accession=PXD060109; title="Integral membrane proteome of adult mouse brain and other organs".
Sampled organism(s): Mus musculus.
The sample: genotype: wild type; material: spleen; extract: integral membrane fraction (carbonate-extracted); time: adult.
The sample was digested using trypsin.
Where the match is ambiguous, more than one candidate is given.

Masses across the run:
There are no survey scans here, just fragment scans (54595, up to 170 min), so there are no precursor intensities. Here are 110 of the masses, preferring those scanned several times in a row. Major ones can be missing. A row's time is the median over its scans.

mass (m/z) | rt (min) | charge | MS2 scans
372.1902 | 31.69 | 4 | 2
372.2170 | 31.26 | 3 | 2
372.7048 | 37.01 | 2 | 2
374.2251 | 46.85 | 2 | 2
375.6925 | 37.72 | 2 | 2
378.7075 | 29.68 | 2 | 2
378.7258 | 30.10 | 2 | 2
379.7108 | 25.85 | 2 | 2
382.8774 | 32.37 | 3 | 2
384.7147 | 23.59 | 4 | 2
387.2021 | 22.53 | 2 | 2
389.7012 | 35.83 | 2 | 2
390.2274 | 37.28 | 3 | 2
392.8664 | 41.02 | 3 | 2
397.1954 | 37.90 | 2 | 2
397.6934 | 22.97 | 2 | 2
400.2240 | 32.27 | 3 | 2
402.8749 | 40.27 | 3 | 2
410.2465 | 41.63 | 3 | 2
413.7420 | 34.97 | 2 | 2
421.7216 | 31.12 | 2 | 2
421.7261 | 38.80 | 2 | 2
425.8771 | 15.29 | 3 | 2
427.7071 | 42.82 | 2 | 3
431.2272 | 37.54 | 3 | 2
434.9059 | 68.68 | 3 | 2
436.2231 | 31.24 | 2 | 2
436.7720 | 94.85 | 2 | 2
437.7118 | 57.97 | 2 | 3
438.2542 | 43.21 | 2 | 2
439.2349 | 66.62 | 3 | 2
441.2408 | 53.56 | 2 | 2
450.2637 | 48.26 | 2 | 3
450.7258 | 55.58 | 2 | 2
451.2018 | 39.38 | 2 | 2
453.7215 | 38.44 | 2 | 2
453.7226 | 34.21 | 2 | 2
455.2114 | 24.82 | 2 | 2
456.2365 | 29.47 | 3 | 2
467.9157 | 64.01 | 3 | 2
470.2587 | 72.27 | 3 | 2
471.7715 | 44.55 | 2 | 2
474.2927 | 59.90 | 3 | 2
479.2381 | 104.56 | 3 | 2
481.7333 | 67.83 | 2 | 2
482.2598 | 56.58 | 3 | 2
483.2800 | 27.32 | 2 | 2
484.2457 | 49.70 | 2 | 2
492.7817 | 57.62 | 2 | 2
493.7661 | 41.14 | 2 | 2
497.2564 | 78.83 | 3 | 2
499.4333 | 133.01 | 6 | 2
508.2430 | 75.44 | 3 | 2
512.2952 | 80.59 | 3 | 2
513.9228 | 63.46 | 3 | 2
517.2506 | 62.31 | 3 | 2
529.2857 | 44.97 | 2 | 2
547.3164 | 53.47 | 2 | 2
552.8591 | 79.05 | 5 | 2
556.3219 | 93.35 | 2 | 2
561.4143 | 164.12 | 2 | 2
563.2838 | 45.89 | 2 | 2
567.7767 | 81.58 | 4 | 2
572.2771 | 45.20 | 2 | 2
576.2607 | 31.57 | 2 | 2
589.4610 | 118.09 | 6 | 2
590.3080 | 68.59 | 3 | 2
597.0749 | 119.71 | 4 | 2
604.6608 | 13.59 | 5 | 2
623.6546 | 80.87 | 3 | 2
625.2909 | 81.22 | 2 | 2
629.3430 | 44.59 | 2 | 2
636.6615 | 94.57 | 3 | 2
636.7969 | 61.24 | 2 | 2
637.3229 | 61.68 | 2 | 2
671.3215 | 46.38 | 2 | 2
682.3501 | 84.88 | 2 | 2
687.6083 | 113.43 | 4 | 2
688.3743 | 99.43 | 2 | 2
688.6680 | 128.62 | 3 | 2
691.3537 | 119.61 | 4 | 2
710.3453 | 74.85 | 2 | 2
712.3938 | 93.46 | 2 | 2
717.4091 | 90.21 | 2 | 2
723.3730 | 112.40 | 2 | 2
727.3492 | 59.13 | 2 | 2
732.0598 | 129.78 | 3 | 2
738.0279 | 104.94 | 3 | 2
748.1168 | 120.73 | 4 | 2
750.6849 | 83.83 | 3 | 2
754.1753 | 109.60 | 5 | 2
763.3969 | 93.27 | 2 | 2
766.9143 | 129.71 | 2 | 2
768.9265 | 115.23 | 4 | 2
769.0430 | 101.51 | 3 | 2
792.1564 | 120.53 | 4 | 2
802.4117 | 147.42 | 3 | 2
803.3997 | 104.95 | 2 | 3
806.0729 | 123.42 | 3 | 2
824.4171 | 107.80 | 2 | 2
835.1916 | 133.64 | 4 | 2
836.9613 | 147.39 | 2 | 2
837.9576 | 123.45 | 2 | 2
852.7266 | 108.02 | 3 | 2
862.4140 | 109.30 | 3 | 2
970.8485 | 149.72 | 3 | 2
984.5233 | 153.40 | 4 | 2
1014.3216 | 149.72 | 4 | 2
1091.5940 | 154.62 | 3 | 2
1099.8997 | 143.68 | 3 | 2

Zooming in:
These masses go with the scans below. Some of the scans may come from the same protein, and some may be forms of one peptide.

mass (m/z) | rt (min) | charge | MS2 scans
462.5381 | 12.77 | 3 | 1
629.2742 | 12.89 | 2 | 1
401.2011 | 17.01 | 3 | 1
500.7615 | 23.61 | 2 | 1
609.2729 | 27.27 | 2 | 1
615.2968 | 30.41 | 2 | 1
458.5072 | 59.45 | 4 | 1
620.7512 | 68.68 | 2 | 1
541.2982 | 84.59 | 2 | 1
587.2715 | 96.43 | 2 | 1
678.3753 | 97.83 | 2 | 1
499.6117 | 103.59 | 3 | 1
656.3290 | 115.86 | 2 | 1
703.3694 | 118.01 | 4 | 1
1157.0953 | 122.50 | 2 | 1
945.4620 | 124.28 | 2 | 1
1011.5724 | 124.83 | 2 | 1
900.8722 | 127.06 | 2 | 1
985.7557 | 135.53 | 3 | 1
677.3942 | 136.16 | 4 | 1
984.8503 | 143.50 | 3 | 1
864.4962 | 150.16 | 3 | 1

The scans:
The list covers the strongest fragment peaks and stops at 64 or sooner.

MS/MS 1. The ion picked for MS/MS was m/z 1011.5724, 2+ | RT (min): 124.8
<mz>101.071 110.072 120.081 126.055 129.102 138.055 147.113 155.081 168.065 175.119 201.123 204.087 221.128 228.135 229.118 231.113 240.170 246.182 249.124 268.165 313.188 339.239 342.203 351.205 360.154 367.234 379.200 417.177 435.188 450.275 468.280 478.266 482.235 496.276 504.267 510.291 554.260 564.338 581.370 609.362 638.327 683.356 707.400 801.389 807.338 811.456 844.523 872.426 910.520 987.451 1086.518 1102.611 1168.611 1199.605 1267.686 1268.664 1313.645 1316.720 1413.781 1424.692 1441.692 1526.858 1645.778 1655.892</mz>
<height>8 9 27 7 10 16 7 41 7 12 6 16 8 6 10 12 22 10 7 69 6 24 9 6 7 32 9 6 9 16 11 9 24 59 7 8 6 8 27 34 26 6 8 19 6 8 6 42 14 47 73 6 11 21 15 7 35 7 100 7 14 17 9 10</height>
Best hit: PGIVELPTLEELKVEEVK - confident
Labelled peaks: y1-H2O (129.102), y1 (147.113), b2 (155.081), a3 (240.170), y2 (246.182), b3 (268.165), a4 (339.239), internal IVE (342.203), b4 (367.234), a5 (468.280), b5-H2O (478.266), b5 (496.276), y4 (504.267), a6 (581.370), b6 (609.362), y12^2+ (707.400), y7 (844.523), y9 (1102.611), y11 (1316.720), y12 (1413.781), y13 (1526.858), y14 (1655.892)
Likely co-fragmented peptide: FTEGFQNIVDAYGVGSYR (2+, m/z 1011.98): y1 (175.119), b2 (249.124), b4 (435.188), y4 (482.235), y6 (638.327), y7 (801.389), y8 (872.426), y9 (987.451), y10 (1086.518), y11 (1199.605), y12 (1313.645)

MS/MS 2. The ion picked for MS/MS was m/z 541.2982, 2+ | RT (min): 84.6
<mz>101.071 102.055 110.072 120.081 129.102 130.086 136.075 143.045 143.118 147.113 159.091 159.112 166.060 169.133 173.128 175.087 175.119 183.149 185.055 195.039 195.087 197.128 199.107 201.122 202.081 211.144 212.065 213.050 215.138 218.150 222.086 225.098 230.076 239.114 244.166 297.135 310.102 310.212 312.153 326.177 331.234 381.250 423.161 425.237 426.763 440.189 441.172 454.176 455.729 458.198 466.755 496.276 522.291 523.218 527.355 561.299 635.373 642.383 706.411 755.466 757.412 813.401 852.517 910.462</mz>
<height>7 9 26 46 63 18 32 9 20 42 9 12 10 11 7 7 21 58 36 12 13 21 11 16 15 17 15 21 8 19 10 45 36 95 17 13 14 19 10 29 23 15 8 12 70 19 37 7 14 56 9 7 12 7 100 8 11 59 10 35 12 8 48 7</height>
Best hit: DNPLDPVLAK - confident
Labelled peaks: y1-H2O (129.102), y1-NH3 (130.086), y1 (147.113), y2-NH3 (201.122), a2 (202.081), b2-H2O (212.065), b2-NH3 (213.050), y2 (218.150), b2 (230.076), b3-NH3 (310.102), internal PVL (310.212), internal DPV (312.153), y3 (331.234), internal PVLA (381.250), internal LDPV (425.237), y8^2+ (426.763), internal PLDPV (522.291), y5 (527.355), internal PLDPVL (635.373), y6 (642.383), y7 (755.466), y8 (852.517)

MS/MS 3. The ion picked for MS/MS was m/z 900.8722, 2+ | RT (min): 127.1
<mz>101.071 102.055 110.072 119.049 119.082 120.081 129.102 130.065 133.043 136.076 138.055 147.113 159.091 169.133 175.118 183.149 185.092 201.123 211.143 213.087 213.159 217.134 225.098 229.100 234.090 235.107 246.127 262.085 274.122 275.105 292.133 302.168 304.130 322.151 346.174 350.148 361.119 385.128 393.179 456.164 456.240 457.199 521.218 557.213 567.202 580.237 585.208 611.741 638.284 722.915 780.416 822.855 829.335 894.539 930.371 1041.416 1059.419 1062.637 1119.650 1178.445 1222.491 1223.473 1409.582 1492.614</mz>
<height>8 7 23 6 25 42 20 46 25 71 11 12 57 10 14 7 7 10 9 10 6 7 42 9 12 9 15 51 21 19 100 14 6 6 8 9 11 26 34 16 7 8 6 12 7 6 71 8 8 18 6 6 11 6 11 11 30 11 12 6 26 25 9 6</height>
Best hit: SHC[+57.0215]AEPFTEYWTC[+57.0215]L - confident
Labelled peaks: immonium E (102.055), immonium H (110.072), immonium F (120.081), immonium C(cam) (133.043), immonium Y (136.076), immonium W (159.091), b2 (225.098), internal TC[+57.0215]-CO (234.090), internal TC[+57.0215] (262.085), y2-H2O (274.122), y2 (292.133), internal PFT (346.174), internal YW (350.148), internal C[+57.0215]AE (361.119), b3 (385.128), y3 (393.179), b4 (456.164), a5 (557.213), b5-H2O (567.202), internal TEYW (580.237), b5 (585.208), b10^2+ (611.741), internal PFTEY (638.284), b7 (829.335), b8 (930.371), b9-H2O (1041.416), b9 (1059.419), b10 (1222.491)

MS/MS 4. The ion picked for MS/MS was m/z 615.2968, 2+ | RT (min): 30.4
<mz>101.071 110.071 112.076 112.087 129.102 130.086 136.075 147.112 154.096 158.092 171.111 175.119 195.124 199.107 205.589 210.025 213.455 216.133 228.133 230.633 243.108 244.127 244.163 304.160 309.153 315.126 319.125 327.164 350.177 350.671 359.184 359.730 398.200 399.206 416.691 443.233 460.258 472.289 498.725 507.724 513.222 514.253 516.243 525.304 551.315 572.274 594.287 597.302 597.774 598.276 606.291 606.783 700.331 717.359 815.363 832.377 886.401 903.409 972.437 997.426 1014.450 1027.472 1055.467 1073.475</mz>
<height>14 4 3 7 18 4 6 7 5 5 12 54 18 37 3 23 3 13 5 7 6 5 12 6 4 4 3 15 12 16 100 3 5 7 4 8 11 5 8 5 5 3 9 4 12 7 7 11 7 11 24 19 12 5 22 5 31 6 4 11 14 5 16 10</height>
Best hit: [+27.9949]-AVQADQERER - probable
Labelled peaks: immonium Q (101.071), immonium R-NH3 (112.087), y1-NH3 (158.092), a2 (171.111), y1 (175.119), b2 (199.107), internal VQ (228.133), y2 (304.160), b3-H2O (309.153), internal QAD (315.126), b3 (327.164), y5-H2O^2+ (350.177), y5-NH3^2+ (350.671), y5^2+ (359.184), b4 (398.200), y6^2+ (416.691), y3-NH3 (443.233), y3 (460.258), y8-NH3^2+ (507.724), b5 (513.222), y8^2+ (516.243), y4-NH3 (572.274), p-H2O^2+ (606.291), p-NH3^2+ (606.783), y5-NH3 (700.331), y5 (717.359), y6-NH3 (815.363), y6 (832.377), y7-NH3 (886.401), y7 (903.409), y8-NH3 (1014.450), a9 (1027.472), b9 (1055.467)

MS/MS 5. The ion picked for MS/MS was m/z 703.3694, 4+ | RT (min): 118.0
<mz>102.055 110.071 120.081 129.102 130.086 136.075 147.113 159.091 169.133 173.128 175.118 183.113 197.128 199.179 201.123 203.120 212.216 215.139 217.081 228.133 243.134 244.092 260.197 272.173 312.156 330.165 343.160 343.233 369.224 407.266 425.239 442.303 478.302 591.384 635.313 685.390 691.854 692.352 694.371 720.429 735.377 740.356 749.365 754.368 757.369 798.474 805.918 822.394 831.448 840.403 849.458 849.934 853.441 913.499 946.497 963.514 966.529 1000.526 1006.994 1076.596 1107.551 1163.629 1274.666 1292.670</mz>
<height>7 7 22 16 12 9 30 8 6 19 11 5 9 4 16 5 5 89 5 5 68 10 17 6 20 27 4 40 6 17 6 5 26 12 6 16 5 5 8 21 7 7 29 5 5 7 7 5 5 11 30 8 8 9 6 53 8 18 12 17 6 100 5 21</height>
Best hit: GGNLRDKLDGNELDLSLSDLNEVPVK - probable
Labelled peaks: immonium E (102.055), y1-H2O (129.102), y1-NH3 (130.086), y1 (147.113), internal DLN (343.160), y3 (343.233), internal EVPV (425.239), y4 (442.303), b12^2+ (635.313), y6 (685.390), b13^2+ (691.854), b13^2+ 13C (692.352), b14-H2O^2+ (740.356), b14^2+ (749.365), y7 (798.474), b15^2+ (805.918), y8 (913.499), y9 (1000.526), b19^2+ (1006.994)
Likely co-fragmented peptide: IESLNEEIAFLK (2+, m/z 703.38): b2 (243.134), y2 (260.197), b3 (330.165), y3 (407.266), y4 (478.302), y5 (591.384), y6 (720.429), y8 (963.514), y9 (1076.596), y10 (1163.629), y11 (1292.670)

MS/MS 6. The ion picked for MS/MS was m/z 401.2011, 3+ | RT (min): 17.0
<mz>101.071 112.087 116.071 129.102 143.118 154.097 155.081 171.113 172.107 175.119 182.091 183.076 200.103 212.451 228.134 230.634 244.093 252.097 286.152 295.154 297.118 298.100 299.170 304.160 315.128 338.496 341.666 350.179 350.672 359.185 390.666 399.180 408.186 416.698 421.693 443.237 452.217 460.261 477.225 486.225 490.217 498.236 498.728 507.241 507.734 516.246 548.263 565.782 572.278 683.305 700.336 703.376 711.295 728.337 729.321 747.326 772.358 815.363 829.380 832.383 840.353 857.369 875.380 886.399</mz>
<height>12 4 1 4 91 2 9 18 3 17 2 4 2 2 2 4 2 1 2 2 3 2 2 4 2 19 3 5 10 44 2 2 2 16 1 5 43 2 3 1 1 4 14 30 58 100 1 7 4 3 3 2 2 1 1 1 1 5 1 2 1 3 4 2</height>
Compared with scan 4, the neutral mass is about 28.00 Da lighter. Shared peaks include scan 4's y1, y2, y3, y5^2+, y6, y6^2+ and y8^2+. Shifted by that mass: that scan's b2 to 171.113, b3 to 299.170.
Best hit: AVQADQERER - confident
Labelled peaks: immonium Q (101.071), immonium R-NH3 (112.087), a2 (143.118), b2 (171.113), internal QA-CO (172.107), y1 (175.119), internal QA (200.103), internal VQ (228.134), y3^2+ (230.634), internal DQ (244.093), y2-H2O (286.152), y4^2+ (295.154), b3 (299.170), y2 (304.160), internal QAD (315.128), y5-H2O^2+ (350.179), y5-NH3^2+ (350.672), y5^2+ (359.185), y6-NH3^2+ (408.186), y6^2+ (416.698), y3-NH3 (443.237), y7^2+ (452.217), y3 (460.261), y8-H2O^2+ (507.241), y8-NH3^2+ (507.734), y8^2+ (516.246), y9^2+ (565.782), y4-NH3 (572.278), y5-NH3 (700.336), y6-NH3 (815.363), y6 (832.383), y7-NH3 (886.399)

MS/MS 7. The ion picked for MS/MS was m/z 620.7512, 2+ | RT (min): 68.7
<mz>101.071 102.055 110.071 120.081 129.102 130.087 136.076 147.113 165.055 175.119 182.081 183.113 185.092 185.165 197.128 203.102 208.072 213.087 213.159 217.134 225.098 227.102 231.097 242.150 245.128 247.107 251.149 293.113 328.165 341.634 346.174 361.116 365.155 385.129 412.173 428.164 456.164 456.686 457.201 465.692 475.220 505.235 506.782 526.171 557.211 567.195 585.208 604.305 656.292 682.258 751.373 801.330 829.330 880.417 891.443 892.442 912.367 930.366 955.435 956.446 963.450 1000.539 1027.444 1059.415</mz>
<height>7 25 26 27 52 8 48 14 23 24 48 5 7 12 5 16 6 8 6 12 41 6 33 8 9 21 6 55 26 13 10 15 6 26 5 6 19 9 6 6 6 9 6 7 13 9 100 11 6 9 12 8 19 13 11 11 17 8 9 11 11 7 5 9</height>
Compared with scan 3, this peptide measures about 560.24 Da lighter. The peaks in common include that scan's b2, b3, b4, b5, b7 and b9.
Best hit: SHC[+57.0215]AEPFTEY - confident
Labelled peaks: immonium E (102.055), immonium H (110.071), immonium F (120.081), immonium Y (136.076), y1 (182.081), internal TE-CO (203.102), internal TE-H2O (213.087), internal PF-CO (217.134), b2 (225.098), internal EP (227.102), internal TE (231.097), internal PF (245.128), y2-H2O (293.113), internal PFT-H2O (328.165), b6^2+ (341.634), internal PFT (346.174), internal C[+57.0215]AE (361.116), b3 (385.129), y3 (412.173), b4 (456.164), b8-H2O^2+ (456.686), b8^2+ (465.692), internal EPFT (475.220), a5 (557.211), b5-H2O (567.195), b5 (585.208), y5 (656.292), b6 (682.258), a7 (801.330), b7 (829.330), b8-H2O (912.367), b9 (1059.415)

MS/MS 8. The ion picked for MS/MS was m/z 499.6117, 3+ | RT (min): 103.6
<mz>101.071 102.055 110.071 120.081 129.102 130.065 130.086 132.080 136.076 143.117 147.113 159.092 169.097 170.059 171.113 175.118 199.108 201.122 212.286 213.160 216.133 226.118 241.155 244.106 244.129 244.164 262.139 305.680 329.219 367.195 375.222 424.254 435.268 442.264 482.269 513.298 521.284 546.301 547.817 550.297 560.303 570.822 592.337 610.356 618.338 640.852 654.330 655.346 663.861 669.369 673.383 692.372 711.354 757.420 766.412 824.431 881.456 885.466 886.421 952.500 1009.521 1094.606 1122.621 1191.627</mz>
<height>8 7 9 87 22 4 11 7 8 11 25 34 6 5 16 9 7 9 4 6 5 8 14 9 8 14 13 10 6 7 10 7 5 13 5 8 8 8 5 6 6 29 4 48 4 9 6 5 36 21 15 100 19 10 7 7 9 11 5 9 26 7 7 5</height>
Best hit: LGWVRPDLGQLS[+27.9949]K - probable
Labelled peaks: immonium Q (101.071), y1-H2O (129.102), y1-NH3 (130.086), a2 (143.117), y1 (147.113), immonium W (159.092), b2 (171.113), internal GW (244.106), y2-H2O (244.129), y2 (262.139), y3 (375.222), internal RPDL (482.269), y9^2+ (521.284), y5 (560.303), y10^2+ (570.822), y11-NH3^2+ (655.346), y11^2+ (663.861), y6 (673.383), y12^2+ (692.372), y8 (885.466)

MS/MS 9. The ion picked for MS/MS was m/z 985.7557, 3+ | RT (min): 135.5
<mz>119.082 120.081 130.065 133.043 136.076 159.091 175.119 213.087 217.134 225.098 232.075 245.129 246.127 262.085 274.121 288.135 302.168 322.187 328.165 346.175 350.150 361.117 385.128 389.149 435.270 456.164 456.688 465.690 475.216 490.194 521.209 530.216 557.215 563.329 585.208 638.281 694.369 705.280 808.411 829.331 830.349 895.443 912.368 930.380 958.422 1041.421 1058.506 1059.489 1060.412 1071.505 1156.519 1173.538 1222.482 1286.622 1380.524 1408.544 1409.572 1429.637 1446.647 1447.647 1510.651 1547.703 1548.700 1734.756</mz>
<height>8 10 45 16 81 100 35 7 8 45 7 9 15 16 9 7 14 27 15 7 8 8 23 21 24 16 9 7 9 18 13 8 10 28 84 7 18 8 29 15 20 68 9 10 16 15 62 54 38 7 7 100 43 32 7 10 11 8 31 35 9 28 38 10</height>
Relative to scan 3, this peptide measures about 1154.52 Da heavier. Shared peaks include that scan's b2, b3, b4, b5, b7, b8 and b10. Shifted by that mass: that scan's y2 to 1446.647 (y11 here), y3 to 1547.703 (y12 here).
Best hit: SHC[+57.0215]AEPFTEYWTC[+57.0215]LDYSNMQLFR - confident
Labelled peaks: immonium F (120.081), immonium C(cam) (133.043), immonium Y (136.076), immonium W (159.091), y1 (175.119), internal PF-CO (217.134), b2 (225.098), internal C[+57.0215]A (232.075), internal PF (245.129), internal C[+57.0215]L-CO (246.127), internal TC[+57.0215] (262.085), internal C[+57.0215]L (274.121), internal WT (288.135), y2 (322.187), internal PFT-H2O (328.165), internal PFT (346.175), internal YW (350.150), internal C[+57.0215]AE (361.117), b3 (385.128), internal C[+57.0215]LD (389.149), y3 (435.270), b4 (456.164), b8-H2O^2+ (456.688), b8^2+ (465.690), internal EPFT (475.216), internal TC[+57.0215]LD (490.194), b9-H2O^2+ (521.209), b9^2+ (530.216), a5 (557.215), y4 (563.329), b5 (585.208), internal PFTEY (638.281), y5 (694.369), y6 (808.411), b7 (829.331), y7 (895.443), b8-H2O (912.368), b8 (930.380), y8 (1058.506), y9 (1173.538), b10 (1222.482), y10 (1286.622), y11 (1446.647), y11 13C (1447.647), y12 (1547.703), y12 13C (1548.700)

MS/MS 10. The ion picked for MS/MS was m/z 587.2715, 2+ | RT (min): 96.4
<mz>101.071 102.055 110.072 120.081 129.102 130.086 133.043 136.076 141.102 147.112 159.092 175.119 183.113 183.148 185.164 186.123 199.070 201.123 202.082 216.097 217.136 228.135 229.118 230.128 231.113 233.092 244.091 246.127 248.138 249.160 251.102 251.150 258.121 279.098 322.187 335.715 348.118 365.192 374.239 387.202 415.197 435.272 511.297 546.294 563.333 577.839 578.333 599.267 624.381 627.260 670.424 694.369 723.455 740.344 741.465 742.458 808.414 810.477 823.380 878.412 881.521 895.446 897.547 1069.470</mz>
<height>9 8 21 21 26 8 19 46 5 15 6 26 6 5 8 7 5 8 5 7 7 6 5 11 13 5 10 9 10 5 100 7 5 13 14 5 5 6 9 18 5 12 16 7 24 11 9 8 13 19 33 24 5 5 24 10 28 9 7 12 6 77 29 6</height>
Relative to scan 9, the neutral mass is about 1781.72 Da lighter. Recurring here: that scan's y1, y2, y3, y4, y5, y6 and y7.
Best hit: DYSNMQLFR - confident
Labelled peaks: immonium Q (101.071), immonium F (120.081), immonium Y (136.076), y1 (175.119), internal SN (202.082), a2 (251.102), b2 (279.098), y2 (322.187), b3-H2O (348.118), y3 (435.272), y4 (563.333), y5 (694.369), y6 (808.414), y7-NH3 (878.412), y7 (895.446)

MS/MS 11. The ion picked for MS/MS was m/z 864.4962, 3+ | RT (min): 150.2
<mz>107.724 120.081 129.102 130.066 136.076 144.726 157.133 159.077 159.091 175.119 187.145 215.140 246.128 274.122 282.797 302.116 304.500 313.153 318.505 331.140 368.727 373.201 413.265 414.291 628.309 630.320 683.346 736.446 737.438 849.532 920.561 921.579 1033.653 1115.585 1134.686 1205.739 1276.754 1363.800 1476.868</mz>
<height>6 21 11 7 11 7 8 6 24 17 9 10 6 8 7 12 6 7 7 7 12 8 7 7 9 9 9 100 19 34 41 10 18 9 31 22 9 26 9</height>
Best hit: LTTGLC[+57.0215]LVAWLSAATLALPLTLHR - confident
Labelled peaks: internal TG (159.077), immonium W (159.091), y1 (175.119), a2 (187.145), b2 (215.140), internal LC[+57.0215]-CO (246.128), internal LC[+57.0215] (274.122), internal GLC[+57.0215] (331.140), y6^2+ (368.727), b4 (373.201), b6-H2O (628.309), y6 (736.446), y7 (849.532), y8 (920.561), y9 (1033.653), b10 (1115.585), y10 (1134.686), y11 (1205.739), y12 (1276.754), y13 (1363.800), y14 (1476.868)

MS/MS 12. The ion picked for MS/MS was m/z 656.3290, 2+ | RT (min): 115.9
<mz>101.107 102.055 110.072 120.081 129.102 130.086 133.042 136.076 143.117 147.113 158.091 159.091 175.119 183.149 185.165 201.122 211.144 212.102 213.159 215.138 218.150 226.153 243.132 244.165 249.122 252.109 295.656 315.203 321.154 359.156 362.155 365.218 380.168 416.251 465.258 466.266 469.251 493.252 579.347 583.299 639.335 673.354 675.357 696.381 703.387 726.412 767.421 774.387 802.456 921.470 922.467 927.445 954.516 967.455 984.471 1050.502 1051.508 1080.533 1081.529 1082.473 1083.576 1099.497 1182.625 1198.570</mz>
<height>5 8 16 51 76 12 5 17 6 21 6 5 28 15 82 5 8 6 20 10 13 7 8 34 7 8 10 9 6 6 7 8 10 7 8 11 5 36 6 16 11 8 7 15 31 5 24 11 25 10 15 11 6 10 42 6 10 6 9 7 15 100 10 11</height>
Best hit: LVN[+0.9840]GC[+57.0215]ALNFFR - confident
Labelled peaks: immonium F (120.081), immonium C(cam) (133.042), y1-NH3 (158.091), y1 (175.119), a2 (185.165), b2 (213.159), y3 (469.251), y4 (583.299), y5 (696.381), y6 (767.421), y7 (927.445), y8-NH3 (967.455), y8 (984.471), y9-NH3 (1082.473), y9 (1099.497), y10 (1198.570)

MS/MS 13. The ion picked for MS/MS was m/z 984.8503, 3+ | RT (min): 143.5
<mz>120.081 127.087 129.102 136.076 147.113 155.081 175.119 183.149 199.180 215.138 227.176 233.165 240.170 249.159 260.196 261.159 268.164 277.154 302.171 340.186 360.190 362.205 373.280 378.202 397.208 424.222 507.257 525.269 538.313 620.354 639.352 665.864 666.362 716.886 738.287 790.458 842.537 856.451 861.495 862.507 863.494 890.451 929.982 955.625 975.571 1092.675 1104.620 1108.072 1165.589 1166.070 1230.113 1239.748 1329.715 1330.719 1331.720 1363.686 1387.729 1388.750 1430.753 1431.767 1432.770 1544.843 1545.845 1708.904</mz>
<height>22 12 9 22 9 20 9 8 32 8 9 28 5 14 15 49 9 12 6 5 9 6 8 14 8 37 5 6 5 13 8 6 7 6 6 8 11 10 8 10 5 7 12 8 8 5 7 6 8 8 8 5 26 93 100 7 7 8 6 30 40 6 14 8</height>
Best hit: IIGPLEDNELFNQDDFHLLENIILK - confident
Labelled peaks: immonium F (120.081), y1-H2O (129.102), y1 (147.113), a2 (199.180), b2 (227.176), y2 (260.196), y3 (373.280), y7 (842.537), y14^2+ (856.451), y22^3+ (890.451), y15^2+ (929.982), y8 (955.625), y9 (1092.675), y18^2+ (1108.072), y19^2+ (1165.589), y20^2+ (1230.113), y10 (1239.748), y23^2+ (1363.686)
Likely co-fragmented peptide: FIYITPEELAAVANFIR (2+, m/z 984.03): y1 (175.119), b2 (261.159), b3 (424.222), y5 (620.354), y7 (790.458), y8 (861.495), y12 (1329.715), y13 (1430.753)

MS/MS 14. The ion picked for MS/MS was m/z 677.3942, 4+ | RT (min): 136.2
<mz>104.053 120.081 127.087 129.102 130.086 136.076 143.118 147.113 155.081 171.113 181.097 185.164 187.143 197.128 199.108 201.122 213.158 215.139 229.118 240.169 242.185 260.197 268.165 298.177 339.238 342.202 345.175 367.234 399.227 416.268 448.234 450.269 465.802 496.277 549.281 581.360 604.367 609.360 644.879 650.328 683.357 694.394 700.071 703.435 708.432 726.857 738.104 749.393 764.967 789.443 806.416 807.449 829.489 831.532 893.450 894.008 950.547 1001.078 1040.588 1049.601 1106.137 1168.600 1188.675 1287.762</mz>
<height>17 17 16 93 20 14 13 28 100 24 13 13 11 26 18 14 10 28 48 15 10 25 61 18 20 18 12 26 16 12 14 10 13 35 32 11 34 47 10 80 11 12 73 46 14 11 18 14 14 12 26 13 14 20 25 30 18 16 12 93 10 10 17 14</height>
Against scan 1, this peptide measures about 684.42 Da heavier. The peaks in common include scan 1's b2, b3, b4, b5, b6 and y1. Moved by the same mass: that scan's y4 to 1188.675 (y11 here).
Best hit: PGIVELPTLEELKVEEVKVSSAVLK - confident
Labelled peaks: a2 (127.087), y1-H2O (129.102), y1-NH3 (130.086), internal GI-CO (143.118), y1 (147.113), b2 (155.081), internal GI (171.113), internal PT-H2O (181.097), internal IV-CO (185.164), internal PT (199.108), internal VE-CO (201.122), internal IV (213.158), internal VE (229.118), a3 (240.169), y2-H2O (242.185), y2 (260.197), b3 (268.165), a4 (339.238), internal IVE (342.202), internal VSSA (345.175), b4 (367.234), internal GIVE (399.227), y8^2+ (416.268), y9^2+ (465.802), b5 (496.277), y6 (604.367), b6 (609.360), internal PTLEEL (683.357), y19^3+ (700.071), y7 (703.435), y13^2+ (708.432), y14^2+ (764.967), b8-H2O (789.443), y15^2+ (829.489), y8 (831.532), y16^2+ (894.008), y17^2+ (950.547), y18^2+ (1001.078), y19-H2O^2+ (1040.588), y20^2+ (1106.137), y11 (1188.675), y12 (1287.762)
Likely co-fragmented peptide: LTTPTYGDLNHLVSATMSGVTTC[+57.0215]LR (4+, m/z 677.84): b2 (215.139), y3 (448.234), y4 (549.281), y5 (650.328), y6 (749.393), y7 (806.416), y8 (893.450)

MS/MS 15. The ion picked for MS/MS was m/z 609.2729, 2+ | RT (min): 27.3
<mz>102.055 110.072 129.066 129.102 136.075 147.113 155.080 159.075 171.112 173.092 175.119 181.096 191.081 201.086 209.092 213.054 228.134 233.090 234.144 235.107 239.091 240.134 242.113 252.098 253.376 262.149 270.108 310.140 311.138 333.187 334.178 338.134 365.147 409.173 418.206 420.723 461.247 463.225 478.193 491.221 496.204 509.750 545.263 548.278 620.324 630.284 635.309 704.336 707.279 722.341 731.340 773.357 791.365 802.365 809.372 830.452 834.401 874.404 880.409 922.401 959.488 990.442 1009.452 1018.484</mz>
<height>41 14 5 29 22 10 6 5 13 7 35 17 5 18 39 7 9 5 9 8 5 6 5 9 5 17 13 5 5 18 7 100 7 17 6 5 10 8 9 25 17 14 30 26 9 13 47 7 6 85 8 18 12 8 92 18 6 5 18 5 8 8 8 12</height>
Best hit: [-17.0265]-QPEASSSSQASR - confident
Labelled peaks: immonium E (102.055), internal AS (159.075), internal EA-CO (173.092), y1 (175.119), a2 (181.096), b2-H2O (191.081), internal EA (201.086), b2 (209.092), y2 (262.149), a3 (310.140), y3 (333.187), b3 (338.134), b4 (409.173), y4 (461.247), b5-H2O (478.193), b5 (496.204), y5 (548.278), y6 (635.309), y7-H2O (704.336), y7 (722.341), y8-H2O (791.365), y8 (809.372), y9 (880.409), y10 (1009.452)

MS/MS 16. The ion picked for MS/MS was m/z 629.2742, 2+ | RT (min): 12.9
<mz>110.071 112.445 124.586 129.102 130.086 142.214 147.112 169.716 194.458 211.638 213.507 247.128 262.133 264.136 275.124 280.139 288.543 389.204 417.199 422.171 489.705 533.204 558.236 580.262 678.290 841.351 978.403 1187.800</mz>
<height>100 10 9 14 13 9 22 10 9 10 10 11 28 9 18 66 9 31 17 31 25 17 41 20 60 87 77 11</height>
Best hit: AAHHYGAQC[+57.0215]DK - confident
Labelled peaks: immonium H (110.071), y1-H2O (129.102), y1-NH3 (130.086), y1 (147.112), internal HH-CO (247.128), b3-H2O (262.133), internal HH (275.124), b3 (280.139), a4 (389.204), b4 (417.199), y3 (422.171), y8^2+ (489.705), y4-NH3 (533.204), y9^2+ (558.236), b5 (580.262), y6 (678.290), y7 (841.351), y8 (978.403)

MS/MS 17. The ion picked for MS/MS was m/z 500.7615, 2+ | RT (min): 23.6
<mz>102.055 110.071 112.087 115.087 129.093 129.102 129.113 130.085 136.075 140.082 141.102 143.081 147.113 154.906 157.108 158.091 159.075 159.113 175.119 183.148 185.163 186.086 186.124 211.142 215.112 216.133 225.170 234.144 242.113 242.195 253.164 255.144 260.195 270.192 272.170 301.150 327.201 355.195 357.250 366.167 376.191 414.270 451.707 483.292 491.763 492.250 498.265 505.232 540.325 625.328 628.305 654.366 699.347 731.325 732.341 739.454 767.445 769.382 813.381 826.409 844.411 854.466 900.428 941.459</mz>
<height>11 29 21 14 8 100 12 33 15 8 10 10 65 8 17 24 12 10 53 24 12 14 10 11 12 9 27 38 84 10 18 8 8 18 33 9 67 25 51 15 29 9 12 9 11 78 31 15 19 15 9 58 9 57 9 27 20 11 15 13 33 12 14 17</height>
Best hit: RLPEESGGR - confident
Labelled peaks: immonium E (102.055), immonium R-NH3 (112.087), a1 (129.113), y1-H2O (157.108), y1-NH3 (158.091), y1 (175.119), y2-NH3 (215.112), a2 (242.195), b2-NH3 (253.164), b2 (270.192), y7^2+ (366.167), y4 (376.191), p-H2O^2+ (491.763), p-NH3^2+ (492.250), y5 (505.232), b5 (625.328), y7 (731.325), b7 (769.382), b8 (826.409), y8 (844.411)

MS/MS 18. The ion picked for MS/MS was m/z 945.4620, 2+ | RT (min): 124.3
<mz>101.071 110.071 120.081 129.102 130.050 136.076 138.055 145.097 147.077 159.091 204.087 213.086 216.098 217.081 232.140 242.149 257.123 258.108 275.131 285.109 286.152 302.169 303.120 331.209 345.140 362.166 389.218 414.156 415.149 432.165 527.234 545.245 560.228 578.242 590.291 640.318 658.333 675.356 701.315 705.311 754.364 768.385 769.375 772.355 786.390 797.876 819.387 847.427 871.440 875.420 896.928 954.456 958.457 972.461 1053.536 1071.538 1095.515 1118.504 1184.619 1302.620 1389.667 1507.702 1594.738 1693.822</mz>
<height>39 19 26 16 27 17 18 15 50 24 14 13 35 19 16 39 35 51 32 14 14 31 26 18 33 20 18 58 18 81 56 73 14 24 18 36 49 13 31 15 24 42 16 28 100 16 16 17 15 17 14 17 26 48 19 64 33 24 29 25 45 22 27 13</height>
Best hit: [+27.9949]-HHEILQWVLQTDSQQ - probable
Labelled peaks: immonium Q (101.071), immonium H (110.071), y1-NH3 (130.050), y1 (147.077), immonium W (159.091), internal SQ (216.098), internal TD (217.081), internal LQ (242.149), y2-H2O (257.123), y2-NH3 (258.108), y2 (275.131), b2-H2O (285.109), b2 (303.120), y3-NH3 (345.140), y3 (362.166), b3-H2O (414.156), b3 (432.165), b4-H2O (527.234), b4 (545.245), y5-H2O (560.228), y5 (578.242), b5-H2O (640.318), b5 (658.333), b6-H2O (768.385), b6-NH3 (769.375), b6 (786.390), y7 (819.387), b7-H2O (954.456), b7 (972.461), b8-H2O (1053.536), b8 (1071.538), b9 (1184.619)

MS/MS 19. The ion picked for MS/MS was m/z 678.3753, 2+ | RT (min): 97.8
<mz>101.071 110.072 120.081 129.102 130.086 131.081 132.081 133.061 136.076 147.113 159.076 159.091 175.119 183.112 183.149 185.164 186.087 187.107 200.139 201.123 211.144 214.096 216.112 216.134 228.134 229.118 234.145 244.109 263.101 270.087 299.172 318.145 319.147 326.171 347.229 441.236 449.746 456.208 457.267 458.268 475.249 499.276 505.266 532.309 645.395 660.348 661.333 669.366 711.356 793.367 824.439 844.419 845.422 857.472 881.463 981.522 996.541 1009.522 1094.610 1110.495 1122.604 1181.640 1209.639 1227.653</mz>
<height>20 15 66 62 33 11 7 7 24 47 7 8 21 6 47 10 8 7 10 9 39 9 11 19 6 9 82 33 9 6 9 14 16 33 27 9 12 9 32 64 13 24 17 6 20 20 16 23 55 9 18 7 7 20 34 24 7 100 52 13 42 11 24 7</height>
Relative to scan 8, this peptide measures about 141.08 Da lighter. Shared peaks include that scan's y1. Shifted by that mass: scan 8's y3 to 234.145 (y2 here), y6 to 532.309 (y5 here).
Best hit: GWVRPDLGQLSK - confident
Labelled peaks: immonium Q (101.071), y1-H2O (129.102), y1-NH3 (130.086), y1 (147.113), immonium W (159.091), internal LS-H2O (183.112), internal GQ (186.087), internal LS (201.123), a2 (216.112), y2-H2O (216.134), internal DL (229.118), y2 (234.145), b2 (244.109), internal LGQ (299.172), internal PDL (326.171), y3 (347.229), b8^2+ (441.236), b4 (499.276), b9^2+ (505.266), y5 (532.309), y6 (645.395), p-H2O^2+ (669.366), b6 (711.356), b7 (824.439), y8 (857.472), b8 (881.463), a9 (981.522), y9-NH3 (996.541), b9 (1009.522), a10 (1094.610), b10 (1122.604), a11 (1181.640), b11 (1209.639)

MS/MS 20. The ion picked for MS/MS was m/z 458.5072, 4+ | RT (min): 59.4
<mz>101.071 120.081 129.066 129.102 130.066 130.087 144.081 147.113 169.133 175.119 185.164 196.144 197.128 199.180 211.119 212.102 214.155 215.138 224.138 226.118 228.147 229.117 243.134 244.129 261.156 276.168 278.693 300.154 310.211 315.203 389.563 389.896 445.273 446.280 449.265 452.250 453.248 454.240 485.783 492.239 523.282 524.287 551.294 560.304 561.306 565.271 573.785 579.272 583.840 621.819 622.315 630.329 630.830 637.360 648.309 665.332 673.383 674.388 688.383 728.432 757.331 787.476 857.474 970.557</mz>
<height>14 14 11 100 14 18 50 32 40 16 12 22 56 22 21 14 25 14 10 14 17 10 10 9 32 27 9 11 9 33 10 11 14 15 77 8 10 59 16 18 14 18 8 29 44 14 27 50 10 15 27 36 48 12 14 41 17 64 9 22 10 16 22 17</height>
Best hit: ARPEPNPVIEGDLKPAK - confident
Labelled peaks: y1-H2O (129.102), y1-NH3 (130.087), y1 (147.113), b2-NH3 (211.119), b2 (228.147), y5^2+ (278.693), internal IEG (300.154), internal PVI (310.211), y3 (315.203), y11^3+ (389.563), y11^3+ 13C (389.896), b4 (454.240), y9^2+ (485.783), b5 (551.294), y11^2+ (583.840), b6-NH3 (648.309), b6 (665.332), y7 (728.432), y8 (857.474), y9 (970.557)

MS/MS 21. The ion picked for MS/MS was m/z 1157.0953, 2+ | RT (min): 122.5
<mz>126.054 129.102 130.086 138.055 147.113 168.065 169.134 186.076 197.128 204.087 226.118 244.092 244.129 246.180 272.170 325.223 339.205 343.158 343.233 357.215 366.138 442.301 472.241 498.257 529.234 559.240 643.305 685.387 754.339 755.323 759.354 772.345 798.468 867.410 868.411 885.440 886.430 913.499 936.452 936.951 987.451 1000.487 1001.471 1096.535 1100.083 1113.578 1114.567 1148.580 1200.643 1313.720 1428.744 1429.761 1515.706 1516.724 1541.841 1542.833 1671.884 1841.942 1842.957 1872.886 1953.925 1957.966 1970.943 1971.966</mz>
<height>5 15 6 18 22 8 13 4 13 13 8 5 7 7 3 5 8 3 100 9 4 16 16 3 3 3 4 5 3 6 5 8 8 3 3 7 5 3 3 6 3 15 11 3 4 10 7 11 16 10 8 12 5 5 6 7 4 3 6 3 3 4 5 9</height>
Against scan 5, the neutral mass is about 497.27 Da lighter. The peaks in common include that scan's y1, y3, y4, y6, y7 and y8.
Best hit: DKLDGNELDLSLSDLNEVPVK - confident
Labelled peaks: y1-H2O (129.102), y1-NH3 (130.086), y1 (147.113), internal VP-CO (169.134), internal VP (197.128), b2-H2O (226.118), internal NE (244.092), b2 (244.129), y2 (246.180), y3-H2O (325.223), b3-H2O (339.205), internal DLN (343.158), y3 (343.233), b3 (357.215), y4 (442.301), b4 (472.241), b6 (643.305), y6 (685.387), b7-H2O (754.339), b7-NH3 (755.323), b7 (772.345), y7 (798.468), b8-H2O (867.410), b8-NH3 (868.411), b8 (885.440), y8 (913.499), b17^2+ (936.452), b17^2+ 13C (936.951), p-NH3^2+ (1148.580), y11 (1200.643), y12 (1313.720), y13 (1428.744), b14 (1515.706), y14 (1541.841), y14 13C (1542.833), y17 (1841.942), y17 13C (1842.957), b18-NH3 (1953.925), b18 (1970.943)

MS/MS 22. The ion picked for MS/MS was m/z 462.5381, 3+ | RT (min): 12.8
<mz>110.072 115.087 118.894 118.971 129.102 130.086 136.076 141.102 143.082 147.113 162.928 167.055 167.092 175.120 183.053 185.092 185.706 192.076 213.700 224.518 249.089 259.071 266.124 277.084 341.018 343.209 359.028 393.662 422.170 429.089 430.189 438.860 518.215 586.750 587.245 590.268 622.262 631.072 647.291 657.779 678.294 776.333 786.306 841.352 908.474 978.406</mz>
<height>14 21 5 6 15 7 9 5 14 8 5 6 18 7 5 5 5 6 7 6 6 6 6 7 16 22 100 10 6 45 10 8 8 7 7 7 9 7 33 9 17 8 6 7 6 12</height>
Best hit: AAAH[+57.0215]HYGAQC[+57.0215]DK - possible; AAAHH[+57.0215]YGAQC[+57.0215]DK - unlikely
Labelled peaks (best match): immonium H (110.072), a2 (115.087), y1-H2O (129.102), y1-NH3 (130.086), immonium Y (136.076), b2 (143.082), y1 (147.113), y3 (422.170), y11^3+ (438.860), y9^2+ (586.750), y10^2+ (622.262), y11^2+ (657.779), y6 (678.294), y7 (841.352), y8 (978.406)

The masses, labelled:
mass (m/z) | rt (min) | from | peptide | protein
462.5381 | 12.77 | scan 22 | AAAH[+57.0215]HYGAQC[+57.0215]DK (only a guess) | Ndufa8, if the peptide is right
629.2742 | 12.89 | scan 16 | AAHHYGAQC[+57.0215]DK | Ndufa8
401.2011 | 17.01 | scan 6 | AVQADQERER | Lrrc59
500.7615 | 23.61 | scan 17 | RLPEESGGR | Rbm15
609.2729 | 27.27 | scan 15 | [-17.0265]-QPEASSSSQASR | F2rl3
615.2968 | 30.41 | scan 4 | [+27.9949]-AVQADQERER | Lrrc59
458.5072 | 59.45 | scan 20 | ARPEPNPVIEGDLKPAK | Ndufa8
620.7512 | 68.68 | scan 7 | SHC[+57.0215]AEPFTEY | Ndufa8
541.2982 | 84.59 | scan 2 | DNPLDPVLAK | Lrrc59
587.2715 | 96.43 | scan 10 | DYSNMQLFR | Ndufa8
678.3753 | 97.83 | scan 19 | GWVRPDLGQLSK | Ndufa8
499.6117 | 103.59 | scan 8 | LGWVRPDLGQLS[+27.9949]K | Ndufa8
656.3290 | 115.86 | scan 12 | LVN[+0.9840]GC[+57.0215]ALNFFR | Ndufa8
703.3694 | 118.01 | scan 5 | GGNLRDKLDGNELDLSLSDLNEVPVK | Lrrc59
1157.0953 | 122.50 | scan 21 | DKLDGNELDLSLSDLNEVPVK | Lrrc59
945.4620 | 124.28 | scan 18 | [+27.9949]-HHEILQWVLQTDSQQ | Lrrc59
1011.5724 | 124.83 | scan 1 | PGIVELPTLEELKVEEVK | Ndufa8
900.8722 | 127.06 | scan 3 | SHC[+57.0215]AEPFTEYWTC[+57.0215]L | Ndufa8
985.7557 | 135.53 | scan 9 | SHC[+57.0215]AEPFTEYWTC[+57.0215]LDYSNMQLFR | Ndufa8
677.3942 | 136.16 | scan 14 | PGIVELPTLEELKVEEVKVSSAVLK | Ndufa8
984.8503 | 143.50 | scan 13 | IIGPLEDNELFNQDDFHLLENIILK | Uggt1
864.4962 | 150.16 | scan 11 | LTTGLC[+57.0215]LVAWLSAATLALPLTLHR | F2rl3

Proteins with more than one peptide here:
- Scans 1, 3, 7, 8, 9, 10, 12, 14, 16, 19 and 20: 11 peptides of NADH dehydrogenase [ubiquinone] 1 alpha subcomplex subunit 8 (Ndufa8, Q9DCJ5). These scans cover residues 2-26, 28-38, 62-72, 76-98, 115-127 and 146-162 of its 172 residues. Scan 22 may belong here too.
- Scans 2, 4, 5, 6, 18 and 21: 5 peptides of Leucine-rich repeat-containing protein 59 (Lrrc59, Q922Q8). These scans cover residues 8-33, 117-126, 150-159 and 293-307 of its 307 residues.
- Scans 11 and 15: 2 peptides of Proteinase-activated receptor 4 (F2rl3, O88634). These scans cover residues 204-227 and 370-381 of its 396 residues.